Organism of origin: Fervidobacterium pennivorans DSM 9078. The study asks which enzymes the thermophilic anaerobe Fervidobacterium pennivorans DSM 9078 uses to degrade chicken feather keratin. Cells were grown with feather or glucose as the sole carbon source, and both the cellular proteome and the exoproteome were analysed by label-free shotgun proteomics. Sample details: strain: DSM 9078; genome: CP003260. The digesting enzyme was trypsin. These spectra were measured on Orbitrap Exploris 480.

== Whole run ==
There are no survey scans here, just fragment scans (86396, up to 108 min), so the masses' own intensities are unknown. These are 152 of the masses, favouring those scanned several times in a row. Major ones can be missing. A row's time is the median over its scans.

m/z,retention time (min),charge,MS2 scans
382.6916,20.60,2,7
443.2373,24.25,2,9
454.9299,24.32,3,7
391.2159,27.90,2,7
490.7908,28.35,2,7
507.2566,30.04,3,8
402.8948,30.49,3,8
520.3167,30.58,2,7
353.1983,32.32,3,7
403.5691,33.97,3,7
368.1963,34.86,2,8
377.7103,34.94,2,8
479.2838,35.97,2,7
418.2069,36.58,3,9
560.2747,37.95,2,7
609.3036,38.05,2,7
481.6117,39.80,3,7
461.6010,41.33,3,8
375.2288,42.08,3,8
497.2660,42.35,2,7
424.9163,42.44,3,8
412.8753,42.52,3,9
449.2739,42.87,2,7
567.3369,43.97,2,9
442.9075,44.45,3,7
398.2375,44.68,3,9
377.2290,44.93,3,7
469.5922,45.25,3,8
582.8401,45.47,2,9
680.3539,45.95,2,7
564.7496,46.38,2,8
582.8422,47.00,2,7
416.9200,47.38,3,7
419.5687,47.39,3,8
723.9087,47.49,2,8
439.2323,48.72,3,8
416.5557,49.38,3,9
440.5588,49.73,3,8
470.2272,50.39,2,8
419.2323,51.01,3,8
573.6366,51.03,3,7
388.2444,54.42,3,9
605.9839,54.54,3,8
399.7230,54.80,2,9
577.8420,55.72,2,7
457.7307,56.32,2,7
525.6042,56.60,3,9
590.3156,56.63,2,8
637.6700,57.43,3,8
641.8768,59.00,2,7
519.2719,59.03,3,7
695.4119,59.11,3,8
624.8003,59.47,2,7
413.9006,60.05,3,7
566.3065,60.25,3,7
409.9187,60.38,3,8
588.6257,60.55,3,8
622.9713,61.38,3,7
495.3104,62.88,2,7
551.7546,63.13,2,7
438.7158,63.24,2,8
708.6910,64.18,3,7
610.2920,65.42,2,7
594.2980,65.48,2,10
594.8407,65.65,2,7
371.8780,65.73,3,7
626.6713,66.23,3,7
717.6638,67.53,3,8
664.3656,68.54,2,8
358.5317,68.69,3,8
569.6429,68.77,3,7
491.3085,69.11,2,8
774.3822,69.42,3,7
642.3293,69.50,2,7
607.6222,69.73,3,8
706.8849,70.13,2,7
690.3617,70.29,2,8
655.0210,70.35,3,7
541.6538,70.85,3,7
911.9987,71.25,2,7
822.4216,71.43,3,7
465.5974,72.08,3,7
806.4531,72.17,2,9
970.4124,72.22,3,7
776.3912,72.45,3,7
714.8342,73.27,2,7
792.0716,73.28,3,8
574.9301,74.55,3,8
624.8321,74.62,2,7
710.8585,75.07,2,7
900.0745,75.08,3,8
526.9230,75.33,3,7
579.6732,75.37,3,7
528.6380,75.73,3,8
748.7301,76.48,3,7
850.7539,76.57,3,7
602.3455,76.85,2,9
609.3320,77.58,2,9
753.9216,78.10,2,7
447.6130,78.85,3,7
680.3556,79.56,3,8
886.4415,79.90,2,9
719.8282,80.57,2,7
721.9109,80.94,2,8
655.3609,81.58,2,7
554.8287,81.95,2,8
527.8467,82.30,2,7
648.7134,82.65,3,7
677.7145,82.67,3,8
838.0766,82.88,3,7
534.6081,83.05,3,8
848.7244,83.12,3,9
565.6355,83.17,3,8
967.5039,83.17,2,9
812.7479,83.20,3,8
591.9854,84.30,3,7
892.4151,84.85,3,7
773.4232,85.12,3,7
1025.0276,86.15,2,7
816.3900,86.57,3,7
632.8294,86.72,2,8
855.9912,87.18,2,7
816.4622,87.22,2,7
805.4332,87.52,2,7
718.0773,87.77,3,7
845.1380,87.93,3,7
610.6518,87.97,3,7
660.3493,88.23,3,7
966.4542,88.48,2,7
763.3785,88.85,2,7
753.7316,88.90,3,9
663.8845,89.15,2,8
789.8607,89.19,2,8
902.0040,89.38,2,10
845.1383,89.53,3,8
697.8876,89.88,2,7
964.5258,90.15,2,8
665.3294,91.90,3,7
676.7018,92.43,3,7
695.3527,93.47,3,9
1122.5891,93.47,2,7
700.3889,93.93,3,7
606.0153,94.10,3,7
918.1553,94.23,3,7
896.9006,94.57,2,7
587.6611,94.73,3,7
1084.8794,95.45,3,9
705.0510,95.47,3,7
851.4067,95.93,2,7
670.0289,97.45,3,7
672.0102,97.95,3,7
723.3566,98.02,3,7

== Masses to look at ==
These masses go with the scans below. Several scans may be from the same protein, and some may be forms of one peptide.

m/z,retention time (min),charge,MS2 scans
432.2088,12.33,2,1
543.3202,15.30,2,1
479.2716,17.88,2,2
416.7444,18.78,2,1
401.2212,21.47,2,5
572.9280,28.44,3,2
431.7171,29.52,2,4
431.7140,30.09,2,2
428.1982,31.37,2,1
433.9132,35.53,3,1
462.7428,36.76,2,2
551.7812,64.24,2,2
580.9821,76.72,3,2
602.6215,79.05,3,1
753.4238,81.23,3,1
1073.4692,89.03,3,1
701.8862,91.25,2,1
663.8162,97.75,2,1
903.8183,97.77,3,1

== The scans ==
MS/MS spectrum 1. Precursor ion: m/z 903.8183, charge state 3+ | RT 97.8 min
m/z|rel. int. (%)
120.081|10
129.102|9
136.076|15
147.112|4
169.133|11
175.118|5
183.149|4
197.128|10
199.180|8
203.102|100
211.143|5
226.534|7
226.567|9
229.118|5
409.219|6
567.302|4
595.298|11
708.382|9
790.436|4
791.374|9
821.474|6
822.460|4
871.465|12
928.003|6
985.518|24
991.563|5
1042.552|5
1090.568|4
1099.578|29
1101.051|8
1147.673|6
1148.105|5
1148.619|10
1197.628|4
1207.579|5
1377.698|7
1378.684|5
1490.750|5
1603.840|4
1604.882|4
Fragment assignments: y2 (203.102), b4 (409.219), b5 (595.298), b6 (708.382), b7 (821.474), b9 (991.563), b10 (1147.673), b15++ (871.465), b16++ (928.003), b17++ (985.518), b19++ (1099.578), b20++ (1148.105), b21++ (1197.628), b19-H2O++ (1090.568), a5 (567.302), int(PV-CO) (169.133), int(IP-CO) (183.149), int(PV) (197.128), int(IP) (211.143), int(ID) (229.118), immonium Y (136.076)
ID: VATHWILGIRPNYGYIDIDPVIPS
Probability correct: 99%
Not ruled out: none close
Source protein: Cellobiose phosphorylase (Ferpe_0816, H9UBN9)

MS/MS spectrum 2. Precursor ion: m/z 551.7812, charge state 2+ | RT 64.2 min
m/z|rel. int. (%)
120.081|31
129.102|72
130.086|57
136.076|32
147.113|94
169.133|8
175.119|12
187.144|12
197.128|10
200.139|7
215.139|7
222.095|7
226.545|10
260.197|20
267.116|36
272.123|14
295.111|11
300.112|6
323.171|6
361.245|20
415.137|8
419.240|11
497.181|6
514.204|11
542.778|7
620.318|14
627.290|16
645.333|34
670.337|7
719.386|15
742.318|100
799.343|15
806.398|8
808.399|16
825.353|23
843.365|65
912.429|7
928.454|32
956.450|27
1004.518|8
Fragment assignments: y1 (147.113), y2 (260.197), y3 (361.245), b2 (300.112), b3 (415.137), b4 (514.204), b5 (627.290), b6 (742.318), b7 (843.365), b8 (956.450), y1-H2O (129.102), y1-NH3 (130.086), b4-NH3 (497.181), b7-H2O (825.353), a8 (928.454), parent-H2O++ (542.778), int(TL-CO) (187.144), int(TL-H2O) (197.128), int(TL) (215.139)
ID: C[+39.9949]RDVLDTLK
Probability correct: 75%
Not ruled out: none close
Source protein: Cellobiose phosphorylase (Ferpe_0816, H9UBN9), if the peptide is right

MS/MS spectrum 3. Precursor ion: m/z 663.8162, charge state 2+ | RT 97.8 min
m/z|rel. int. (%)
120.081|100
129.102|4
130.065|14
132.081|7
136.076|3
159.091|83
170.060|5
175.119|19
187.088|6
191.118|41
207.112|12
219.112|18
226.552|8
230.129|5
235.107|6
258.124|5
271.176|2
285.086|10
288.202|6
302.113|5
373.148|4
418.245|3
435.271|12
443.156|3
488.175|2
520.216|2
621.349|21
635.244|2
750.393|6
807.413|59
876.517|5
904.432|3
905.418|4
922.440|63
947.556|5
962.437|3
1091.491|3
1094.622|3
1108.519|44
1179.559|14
Fragment assignments: y1 (175.119), y2 (288.202), y3 (435.271), y4 (621.349), y5 (750.393), y6 (807.413), y7 (922.440), y8 (1108.519), y9 (1179.559), b2 (219.112), b4 (520.216), y2-NH3 (271.176), y3-NH3 (418.245), y7-H2O (904.432), y7-NH3 (905.418), y8-NH3 (1091.491), a2 (191.118), int(AW-CO) (230.129), int(AW) (258.124), int(WD) (302.113), int(AWD) (373.148), int(WDGE) (488.175), immonium F (120.081), immonium W (159.091)
ID: FAWDGEWFIR
Probability correct: 99%
Not ruled out: none close
Source protein: Cellobiose phosphorylase (Ferpe_0816, H9UBN9)

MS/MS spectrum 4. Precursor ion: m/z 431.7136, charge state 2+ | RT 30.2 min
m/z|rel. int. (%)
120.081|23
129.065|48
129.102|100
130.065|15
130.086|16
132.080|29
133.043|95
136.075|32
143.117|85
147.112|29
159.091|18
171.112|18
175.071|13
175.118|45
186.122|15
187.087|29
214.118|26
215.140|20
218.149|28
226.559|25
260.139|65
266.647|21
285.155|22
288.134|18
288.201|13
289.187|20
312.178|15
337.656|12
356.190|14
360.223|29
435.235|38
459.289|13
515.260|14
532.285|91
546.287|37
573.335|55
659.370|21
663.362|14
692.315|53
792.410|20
Fragment assignments: y1 (175.118), y3 (435.235), y4 (532.285), y4++ (266.647), y5 (692.315), b2 (171.112), y4-NH3 (515.260), a2 (143.117), immonium C(cam) (133.043), immonium Y (136.075)
ID: GIC[+57.0215]PPYR
Probability correct: 90%
Not ruled out: none close
Source protein: Cellobiose phosphorylase (Ferpe_0816, H9UBN9)
Looks chimeric with: TWNVAAAK, 2+, precursor 430.73. Ions: y1 (147.112), y2 (218.149), b2 (288.134), y3 (289.187), y4 (360.223), y5 (459.289), y6 (573.335)

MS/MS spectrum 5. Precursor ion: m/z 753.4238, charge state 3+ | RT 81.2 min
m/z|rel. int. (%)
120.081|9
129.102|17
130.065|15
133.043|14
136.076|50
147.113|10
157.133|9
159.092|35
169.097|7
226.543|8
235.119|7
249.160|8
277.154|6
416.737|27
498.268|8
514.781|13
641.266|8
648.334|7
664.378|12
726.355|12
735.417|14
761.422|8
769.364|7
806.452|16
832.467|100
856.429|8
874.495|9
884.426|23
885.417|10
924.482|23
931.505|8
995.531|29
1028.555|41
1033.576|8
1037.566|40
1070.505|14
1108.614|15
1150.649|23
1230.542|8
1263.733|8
Fragment assignments: y5 (664.378), y6 (735.417), y7 (832.467), y7++ (416.737), y8 (995.531), y8++ (498.268), y9 (1108.614), b2 (277.154), b8 (924.482), b9 (1037.566), b10 (1150.649), b11 (1263.733), b18-H2O++ (1033.576), a2 (249.160), int(PA) (169.097), immonium Y (136.076)
ID: YLLKDYGALLLYPAYTKPR
Probability correct: 90%
Not ruled out: none close
Source protein: Cellobiose phosphorylase (Ferpe_0816, H9UBN9)
Looks chimeric with: EDRWPTVWC[+57.0215]PGC[+57.0215]GNGIILK, 3+, precursor 753.37. Ions: y1 (147.113), b7 (884.426), y9 (931.505), y10 (1028.555), b8 (1070.505), b9 (1230.542)

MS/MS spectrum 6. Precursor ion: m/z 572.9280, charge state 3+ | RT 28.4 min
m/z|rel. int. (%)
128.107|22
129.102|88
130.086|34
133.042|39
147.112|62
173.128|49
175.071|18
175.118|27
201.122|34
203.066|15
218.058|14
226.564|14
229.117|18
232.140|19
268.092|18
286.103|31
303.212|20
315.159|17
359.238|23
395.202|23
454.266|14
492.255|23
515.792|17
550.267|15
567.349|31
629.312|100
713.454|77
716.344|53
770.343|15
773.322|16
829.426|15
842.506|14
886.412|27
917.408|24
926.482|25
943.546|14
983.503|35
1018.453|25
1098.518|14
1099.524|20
Fragment assignments: y1 (175.118), y2 (232.140), y3 (395.202), y5 (629.312), y5++ (315.159), y6 (716.344), y7 (829.426), y8 (926.482), y9 (983.503), y9++ (492.255), y10 (1098.518), b2 (201.122), a2 (173.128), immonium C(cam) (133.042)
ID: VTC[+57.0215]GNSDGPLSPHYGR
Probability correct: 99%
Not ruled out: none close
Source protein: Cellobiose phosphorylase (Ferpe_0816, H9UBN9)

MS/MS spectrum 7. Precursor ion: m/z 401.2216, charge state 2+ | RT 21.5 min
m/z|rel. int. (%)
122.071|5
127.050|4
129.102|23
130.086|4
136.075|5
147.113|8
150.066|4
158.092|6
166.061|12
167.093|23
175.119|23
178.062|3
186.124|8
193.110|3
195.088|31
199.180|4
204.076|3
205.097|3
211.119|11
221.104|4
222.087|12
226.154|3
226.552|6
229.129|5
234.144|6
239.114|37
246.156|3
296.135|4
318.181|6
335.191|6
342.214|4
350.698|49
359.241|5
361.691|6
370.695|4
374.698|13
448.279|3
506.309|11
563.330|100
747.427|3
Fragment assignments: y1 (175.119), y2 (246.156), y3 (359.241), y4 (506.309), y5 (563.330), y6++ (350.698), b2 (239.114), b3 (296.135), y1-NH3 (158.092), y2-NH3 (229.129), y3-NH3 (342.214), b2-H2O (221.104), a2 (211.119), int(HG-CO) (167.093), int(HG) (195.088), int(GF) (205.097), int(GFL) (318.181)
ID: THGFLAR
Probability correct: 99%
Not ruled out: none close
Source protein: Large ribosomal subunit protein bL34 (rpmH, H9UCT8)

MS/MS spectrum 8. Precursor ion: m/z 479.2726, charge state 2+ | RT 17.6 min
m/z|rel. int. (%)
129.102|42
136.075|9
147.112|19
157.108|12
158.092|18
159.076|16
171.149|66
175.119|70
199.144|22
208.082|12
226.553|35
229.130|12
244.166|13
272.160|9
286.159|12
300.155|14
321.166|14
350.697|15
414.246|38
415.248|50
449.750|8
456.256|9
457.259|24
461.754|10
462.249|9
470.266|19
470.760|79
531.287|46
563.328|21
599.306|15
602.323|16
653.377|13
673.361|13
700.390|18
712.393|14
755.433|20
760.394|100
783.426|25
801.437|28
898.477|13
Against scan 7, the neutral mass is about 156.10 Da heavier. Shared peaks include scan 7's y1, y5 and y6++.
Fragment assignments: y1 (175.119), y5 (563.328), y6 (700.390), y6++ (350.697), y7 (801.437), b5 (599.306), b5++ (300.155), b6 (712.393), b7 (783.426), y1-H2O (157.108), y1-NH3 (158.092), y2-NH3 (229.130), a7 (755.433), parent-H2O++ (470.266), parent-NH3++ (470.760)
ID: RTHGFLAR
Probability correct: 99%
Not ruled out: none close
Source protein: Large ribosomal subunit protein bL34 (rpmH, H9UCT8)
Looks chimeric with: VVSAAPSATR, 2+, precursor 479.77. Ions: b2 (199.144), y5 (531.287), y6 (602.323), y7 (673.361), y8 (760.394)

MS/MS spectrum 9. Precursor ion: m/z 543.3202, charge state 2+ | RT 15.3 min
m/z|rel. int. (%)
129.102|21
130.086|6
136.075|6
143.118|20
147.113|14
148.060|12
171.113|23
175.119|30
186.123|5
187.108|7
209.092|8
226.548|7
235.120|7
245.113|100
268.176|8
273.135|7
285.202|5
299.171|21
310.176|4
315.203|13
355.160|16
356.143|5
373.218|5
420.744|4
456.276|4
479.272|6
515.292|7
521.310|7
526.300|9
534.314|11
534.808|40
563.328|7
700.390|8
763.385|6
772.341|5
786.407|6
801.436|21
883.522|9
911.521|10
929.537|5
Against scan 8, the neutral mass is about 128.10 Da heavier. Recurring here: scan 8's y1, y5, y6 and y7. Moved by the same mass: scan 8's b7 to 911.521 (b8 here).
Fragment assignments: y1 (175.119), y5 (563.328), y6 (700.390), y7 (801.436), y8++ (479.272), b2 (285.202), b7++ (420.744), b8 (911.521), b2-NH3 (268.176), a8 (883.522), parent-H2O++ (534.314), parent-NH3++ (534.808)
ID: KRTHGFLAR
Probability correct: 99%
Not ruled out: none close
Source protein: Large ribosomal subunit protein bL34 (rpmH, H9UCT8)

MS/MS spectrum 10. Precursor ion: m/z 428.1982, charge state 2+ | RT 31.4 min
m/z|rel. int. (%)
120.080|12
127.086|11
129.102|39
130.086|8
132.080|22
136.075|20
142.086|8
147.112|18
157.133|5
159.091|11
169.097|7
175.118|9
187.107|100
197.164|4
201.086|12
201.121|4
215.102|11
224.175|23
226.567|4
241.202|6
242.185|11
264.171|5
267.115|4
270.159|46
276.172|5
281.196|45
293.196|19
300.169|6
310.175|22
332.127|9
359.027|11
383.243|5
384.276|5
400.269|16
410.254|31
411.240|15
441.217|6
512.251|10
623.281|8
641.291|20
Fragment assignments: y1 (147.112), y2 (310.175), y3 (441.217), y4 (512.251), y5 (641.291), b2 (215.102), y1-H2O (129.102), y1-NH3 (130.086), y5-H2O (623.281), a2 (187.107), int(EAM) (332.127), immonium Y (136.075)
ID: DVEAMYK
Probability correct: 99%
Not ruled out: none close
Source protein: Cellobiose phosphorylase (Ferpe_0816, H9UBN9)

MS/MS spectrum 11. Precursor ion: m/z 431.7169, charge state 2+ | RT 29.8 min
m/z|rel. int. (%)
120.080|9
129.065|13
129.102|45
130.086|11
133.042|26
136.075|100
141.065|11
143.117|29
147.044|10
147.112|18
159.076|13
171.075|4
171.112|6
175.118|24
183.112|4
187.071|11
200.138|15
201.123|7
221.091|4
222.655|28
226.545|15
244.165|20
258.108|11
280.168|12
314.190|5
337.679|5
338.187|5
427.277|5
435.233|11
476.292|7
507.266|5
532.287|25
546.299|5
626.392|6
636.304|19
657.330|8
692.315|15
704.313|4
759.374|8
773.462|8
The same precursor as scan 4 and at about the same time. Shared peaks include that scan's b2, y1, y3, y4 and y5.
Fragment assignments: y1 (175.118), y3 (435.233), y4 (532.287), y5 (692.315), b2 (171.112), a2 (143.117), immonium C(cam) (133.042), immonium Y (136.075)
ID: GIC[+57.0215]PPYR
Probability correct: 99%
Not ruled out: none close
Source protein: Cellobiose phosphorylase (Ferpe_0816, H9UBN9)

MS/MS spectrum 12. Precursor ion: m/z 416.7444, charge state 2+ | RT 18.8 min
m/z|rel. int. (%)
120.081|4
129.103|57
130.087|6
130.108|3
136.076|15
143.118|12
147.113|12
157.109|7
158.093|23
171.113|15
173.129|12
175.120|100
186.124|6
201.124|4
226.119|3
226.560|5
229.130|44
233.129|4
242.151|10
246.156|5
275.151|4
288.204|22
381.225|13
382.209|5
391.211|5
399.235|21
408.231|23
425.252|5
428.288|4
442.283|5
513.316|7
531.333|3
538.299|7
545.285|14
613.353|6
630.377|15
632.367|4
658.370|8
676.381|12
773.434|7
Fragment assignments: y1 (175.120), y2 (288.204), y4 (442.283), y5 (513.316), y6 (676.381), b3 (391.211), b5 (545.285), b6 (658.370), y1-H2O (157.109), y1-NH3 (158.093), y4-NH3 (425.252), a6 (630.377), parent-NH3++ (408.231), int(GL-CO) (143.118), int(GL) (171.113), int(APG) (226.119), immonium Y (136.076)
ID: RYAPGLR
Probability correct: 99%
Not ruled out: none close
Source protein: Cellobiose phosphorylase (Ferpe_0816, H9UBN9)

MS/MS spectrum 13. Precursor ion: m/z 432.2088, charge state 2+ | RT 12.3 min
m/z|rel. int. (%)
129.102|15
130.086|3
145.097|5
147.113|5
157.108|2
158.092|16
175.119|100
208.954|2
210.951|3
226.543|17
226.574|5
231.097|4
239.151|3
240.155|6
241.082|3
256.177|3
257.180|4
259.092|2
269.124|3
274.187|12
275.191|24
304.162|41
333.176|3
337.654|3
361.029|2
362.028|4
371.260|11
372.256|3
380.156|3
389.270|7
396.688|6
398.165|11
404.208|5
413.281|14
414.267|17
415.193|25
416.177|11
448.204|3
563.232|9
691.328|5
Fragment assignments: y1 (147.113), y3 (333.176), y4 (448.204), y5 (563.232), y6 (691.328), y7++ (396.688), y1-H2O (129.102), y1-NH3 (130.086), y6-NH3++ (337.654), a2 (145.097)
ID: ATKDDGEK
Probability correct: 90%
Not ruled out: none close
Source protein: Cellobiose phosphorylase (Ferpe_0816, H9UBN9)

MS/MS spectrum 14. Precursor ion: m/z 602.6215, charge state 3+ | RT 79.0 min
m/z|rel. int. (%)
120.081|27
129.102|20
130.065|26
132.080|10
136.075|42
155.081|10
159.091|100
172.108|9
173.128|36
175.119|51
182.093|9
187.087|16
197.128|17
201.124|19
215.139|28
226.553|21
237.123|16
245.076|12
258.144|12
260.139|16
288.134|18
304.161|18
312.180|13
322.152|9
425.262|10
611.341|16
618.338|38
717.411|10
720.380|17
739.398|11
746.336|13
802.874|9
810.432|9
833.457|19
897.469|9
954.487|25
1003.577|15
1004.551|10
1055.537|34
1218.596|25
Fragment assignments: y1 (175.119), y2 (312.180), y3 (425.262), y4 (611.341), y5 (739.398), y6 (810.432), y7 (897.469), y8 (954.487), y9 (1055.537), y10 (1218.596), int(WT-CO) (260.139), int(WT) (288.134), immonium Y (136.075), immonium W (159.091)
ID: GGWTWYTGSAQWLHR
Probability correct: 99%
Not ruled out: none close
Source protein: Cellobiose phosphorylase (Ferpe_0816, H9UBN9)

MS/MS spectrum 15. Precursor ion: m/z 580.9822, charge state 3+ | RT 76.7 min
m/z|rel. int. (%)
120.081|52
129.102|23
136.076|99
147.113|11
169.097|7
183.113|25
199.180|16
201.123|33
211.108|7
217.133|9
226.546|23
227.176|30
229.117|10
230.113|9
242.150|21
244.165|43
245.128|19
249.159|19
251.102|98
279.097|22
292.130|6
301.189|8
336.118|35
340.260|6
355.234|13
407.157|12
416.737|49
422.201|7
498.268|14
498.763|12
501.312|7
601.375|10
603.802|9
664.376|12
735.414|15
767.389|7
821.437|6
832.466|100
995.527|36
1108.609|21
Compared with scan 5, this peptide measures about 517.32 Da lighter. The peaks in common include that scan's y5, y6, y7, y7++, y8, y8++ and y9. Shifted by that mass: that scan's b8 to 407.157 (b4 here).
Fragment assignments: y4 (501.312), y5 (664.376), y6 (735.414), y7 (832.466), y7++ (416.737), y8 (995.527), y8++ (498.268), y9 (1108.609), b2 (279.097), b3 (336.118), b4 (407.157), a2 (251.102), int(PA) (169.097), int(LL-CO) (199.180), int(LL) (227.176), int(GAL) (242.150), int(YGA) (292.130), int(LLL) (340.260), int(GALL) (355.234), immonium Y (136.076)
ID: DYGALLLYPAYTKPR
Probability correct: 99%
Not ruled out: none close
Source protein: Cellobiose phosphorylase (Ferpe_0816, H9UBN9)

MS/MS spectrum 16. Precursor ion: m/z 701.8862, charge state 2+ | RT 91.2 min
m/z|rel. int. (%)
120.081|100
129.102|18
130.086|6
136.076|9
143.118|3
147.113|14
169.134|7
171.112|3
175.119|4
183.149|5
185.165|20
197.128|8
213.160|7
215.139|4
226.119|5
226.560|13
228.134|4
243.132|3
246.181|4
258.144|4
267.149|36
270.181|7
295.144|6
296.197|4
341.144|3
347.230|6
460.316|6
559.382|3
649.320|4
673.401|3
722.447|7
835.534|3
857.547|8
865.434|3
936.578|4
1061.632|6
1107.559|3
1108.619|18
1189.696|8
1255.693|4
Fragment assignments: y1 (147.113), y2 (246.181), y3 (347.230), y4 (460.316), y5 (559.382), y6 (722.447), y7 (835.534), y8 (936.578), y10 (1108.619), y11 (1255.693), b2 (295.144), y1-H2O (129.102), y1-NH3 (130.086), a2 (267.149), int(TL-H2O) (197.128), int(TL) (215.139), immonium F (120.081), immonium Y (136.076)
ID: FFGDTLYVITVK
Probability correct: 99%
Not ruled out: none close
Source protein: Cellobiose phosphorylase (Ferpe_0816, H9UBN9)
Looks chimeric with: IVGAGFGGSIIALVK, 2+, precursor 701.43. Ions: b2 (213.160), b3 (270.181), y9 (857.547), y11 (1061.632), y13 (1189.696)

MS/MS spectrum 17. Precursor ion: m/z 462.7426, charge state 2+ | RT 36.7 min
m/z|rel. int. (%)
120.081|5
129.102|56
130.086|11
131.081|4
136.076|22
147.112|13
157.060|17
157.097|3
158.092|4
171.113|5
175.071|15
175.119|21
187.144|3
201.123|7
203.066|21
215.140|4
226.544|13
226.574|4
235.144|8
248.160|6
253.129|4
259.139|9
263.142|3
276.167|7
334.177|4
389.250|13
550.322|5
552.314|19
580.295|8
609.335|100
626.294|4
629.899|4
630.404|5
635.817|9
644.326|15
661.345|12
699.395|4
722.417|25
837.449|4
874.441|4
Fragment assignments: y1 (175.119), y2 (276.167), y3 (389.250), y4 (552.314), y5 (609.335), y6 (722.417), y7 (837.449), b2 (203.066), y1-NH3 (158.092), y2-NH3 (259.139), a2 (175.071), int(IG) (171.113), int(IT-CO) (187.144), int(IT) (215.140), int(IGY) (334.177), immonium Y (136.076)
ID: SDIGYITR
Probability correct: 99%
Not ruled out: none close
Source protein: Cellobiose phosphorylase (Ferpe_0816, H9UBN9)

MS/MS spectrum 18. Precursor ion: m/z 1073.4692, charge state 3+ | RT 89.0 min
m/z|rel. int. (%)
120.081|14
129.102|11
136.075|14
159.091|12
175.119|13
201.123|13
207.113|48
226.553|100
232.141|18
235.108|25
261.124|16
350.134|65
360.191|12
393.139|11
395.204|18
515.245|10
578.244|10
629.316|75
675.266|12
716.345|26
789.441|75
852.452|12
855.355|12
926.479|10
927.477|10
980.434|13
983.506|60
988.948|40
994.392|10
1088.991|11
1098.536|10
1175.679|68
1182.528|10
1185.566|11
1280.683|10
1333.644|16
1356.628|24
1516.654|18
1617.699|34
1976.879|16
Fragment assignments: y1 (175.119), y2 (232.141), y3 (395.204), y5 (629.316), y6 (716.345), y8 (926.479), y9 (983.506), y10 (1098.536), y11 (1185.566), y13 (1356.628), y14 (1516.654), y15 (1617.699), y18 (1976.879), y18++ (988.948), y20++ (1088.991), b2 (235.108), b3 (350.134), b5 (578.244), b7 (855.355), y4-NH3 (515.245), y18-NH3++ (980.434), b6-NH3 (675.266), a2 (207.113), int(VT) (201.123), int(PY) (261.124), int(PYV) (360.191), int(DNY) (393.139), immonium F (120.081), immonium Y (136.075), immonium W (159.091), y8 iso1 (927.477)
ID: SFDIDNYWAEPYVTC[+57.0215]GNSDGPLSPHYGR picked at isotope +1
Probability correct: 99%
Not ruled out: none close
Source protein: Cellobiose phosphorylase (Ferpe_0816, H9UBN9)

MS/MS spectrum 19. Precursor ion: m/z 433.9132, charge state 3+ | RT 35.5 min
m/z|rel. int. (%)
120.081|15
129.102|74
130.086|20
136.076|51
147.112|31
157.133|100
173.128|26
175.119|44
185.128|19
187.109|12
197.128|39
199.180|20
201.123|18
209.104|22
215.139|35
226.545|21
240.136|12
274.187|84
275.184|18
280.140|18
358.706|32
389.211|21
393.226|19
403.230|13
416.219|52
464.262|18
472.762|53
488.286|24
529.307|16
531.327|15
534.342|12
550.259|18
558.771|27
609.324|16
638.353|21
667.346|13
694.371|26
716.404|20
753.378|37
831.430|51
Fragment assignments: y1 (175.119), y3 (403.230), y4 (531.327), y6 (716.404), y6++ (358.706), y7 (831.430), y7++ (416.219), y8++ (472.762), y9++ (529.307), a2 (215.139)
ID: EIILDGQKVER
Probability correct: 99%
Not ruled out: none close
Source protein: Cellobiose phosphorylase (Ferpe_0816, H9UBN9)

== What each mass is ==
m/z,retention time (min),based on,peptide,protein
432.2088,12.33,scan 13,ATKDDGEK,Cellobiose phosphorylase (H9UBN9)
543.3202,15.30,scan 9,KRTHGFLAR,rpmH
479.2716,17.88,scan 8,RTHGFLAR,rpmH
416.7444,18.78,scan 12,RYAPGLR,Cellobiose phosphorylase (H9UBN9)
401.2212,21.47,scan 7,THGFLAR,rpmH
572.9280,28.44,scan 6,VTC[+57.0215]GNSDGPLSPHYGR,Cellobiose phosphorylase (H9UBN9)
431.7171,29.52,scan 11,GIC[+57.0215]PPYR,Cellobiose phosphorylase (H9UBN9)
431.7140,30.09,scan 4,GIC[+57.0215]PPYR,Cellobiose phosphorylase (H9UBN9)
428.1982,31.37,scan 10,DVEAMYK,Cellobiose phosphorylase (H9UBN9)
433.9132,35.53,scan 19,EIILDGQKVER,Cellobiose phosphorylase (H9UBN9)
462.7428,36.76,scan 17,SDIGYITR,Cellobiose phosphorylase (H9UBN9)
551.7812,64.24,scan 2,C[+39.9949]RDVLDTLK (uncertain),"Cellobiose phosphorylase (H9UBN9), if the peptide is right"
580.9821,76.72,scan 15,DYGALLLYPAYTKPR,Cellobiose phosphorylase (H9UBN9)
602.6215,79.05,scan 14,GGWTWYTGSAQWLHR,Cellobiose phosphorylase (H9UBN9)
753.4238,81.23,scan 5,YLLKDYGALLLYPAYTKPR,Cellobiose phosphorylase (H9UBN9)
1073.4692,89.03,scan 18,SFDIDNYWAEPYVTC[+57.0215]GNSDGPLSPHYGR picked at isotope +1,Cellobiose phosphorylase (H9UBN9)
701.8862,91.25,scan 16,FFGDTLYVITVK,Cellobiose phosphorylase (H9UBN9)
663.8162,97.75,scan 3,FAWDGEWFIR,Cellobiose phosphorylase (H9UBN9)
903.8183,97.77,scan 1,VATHWILGIRPNYGYIDIDPVIPS,Cellobiose phosphorylase (H9UBN9)

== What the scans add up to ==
- Scans 1, 3, 4, 5, 6, 10, 11, 12, 13, 14, 15, 16, 17, 18 and 19: 14 peptides of Cellobiose phosphorylase (Ferpe_0816, H9UBN9). These scans cover residues 535-552, 592-624, 646-652, 656-729, 739-750 and 761-771 of its 788 residues. Scan 2 may belong here too.
- Scans 7, 8 and 9: 3 peptides of Large ribosomal subunit protein bL34 (rpmH, H9UCT8). These scans cover residues 13-21 of its 44 residues.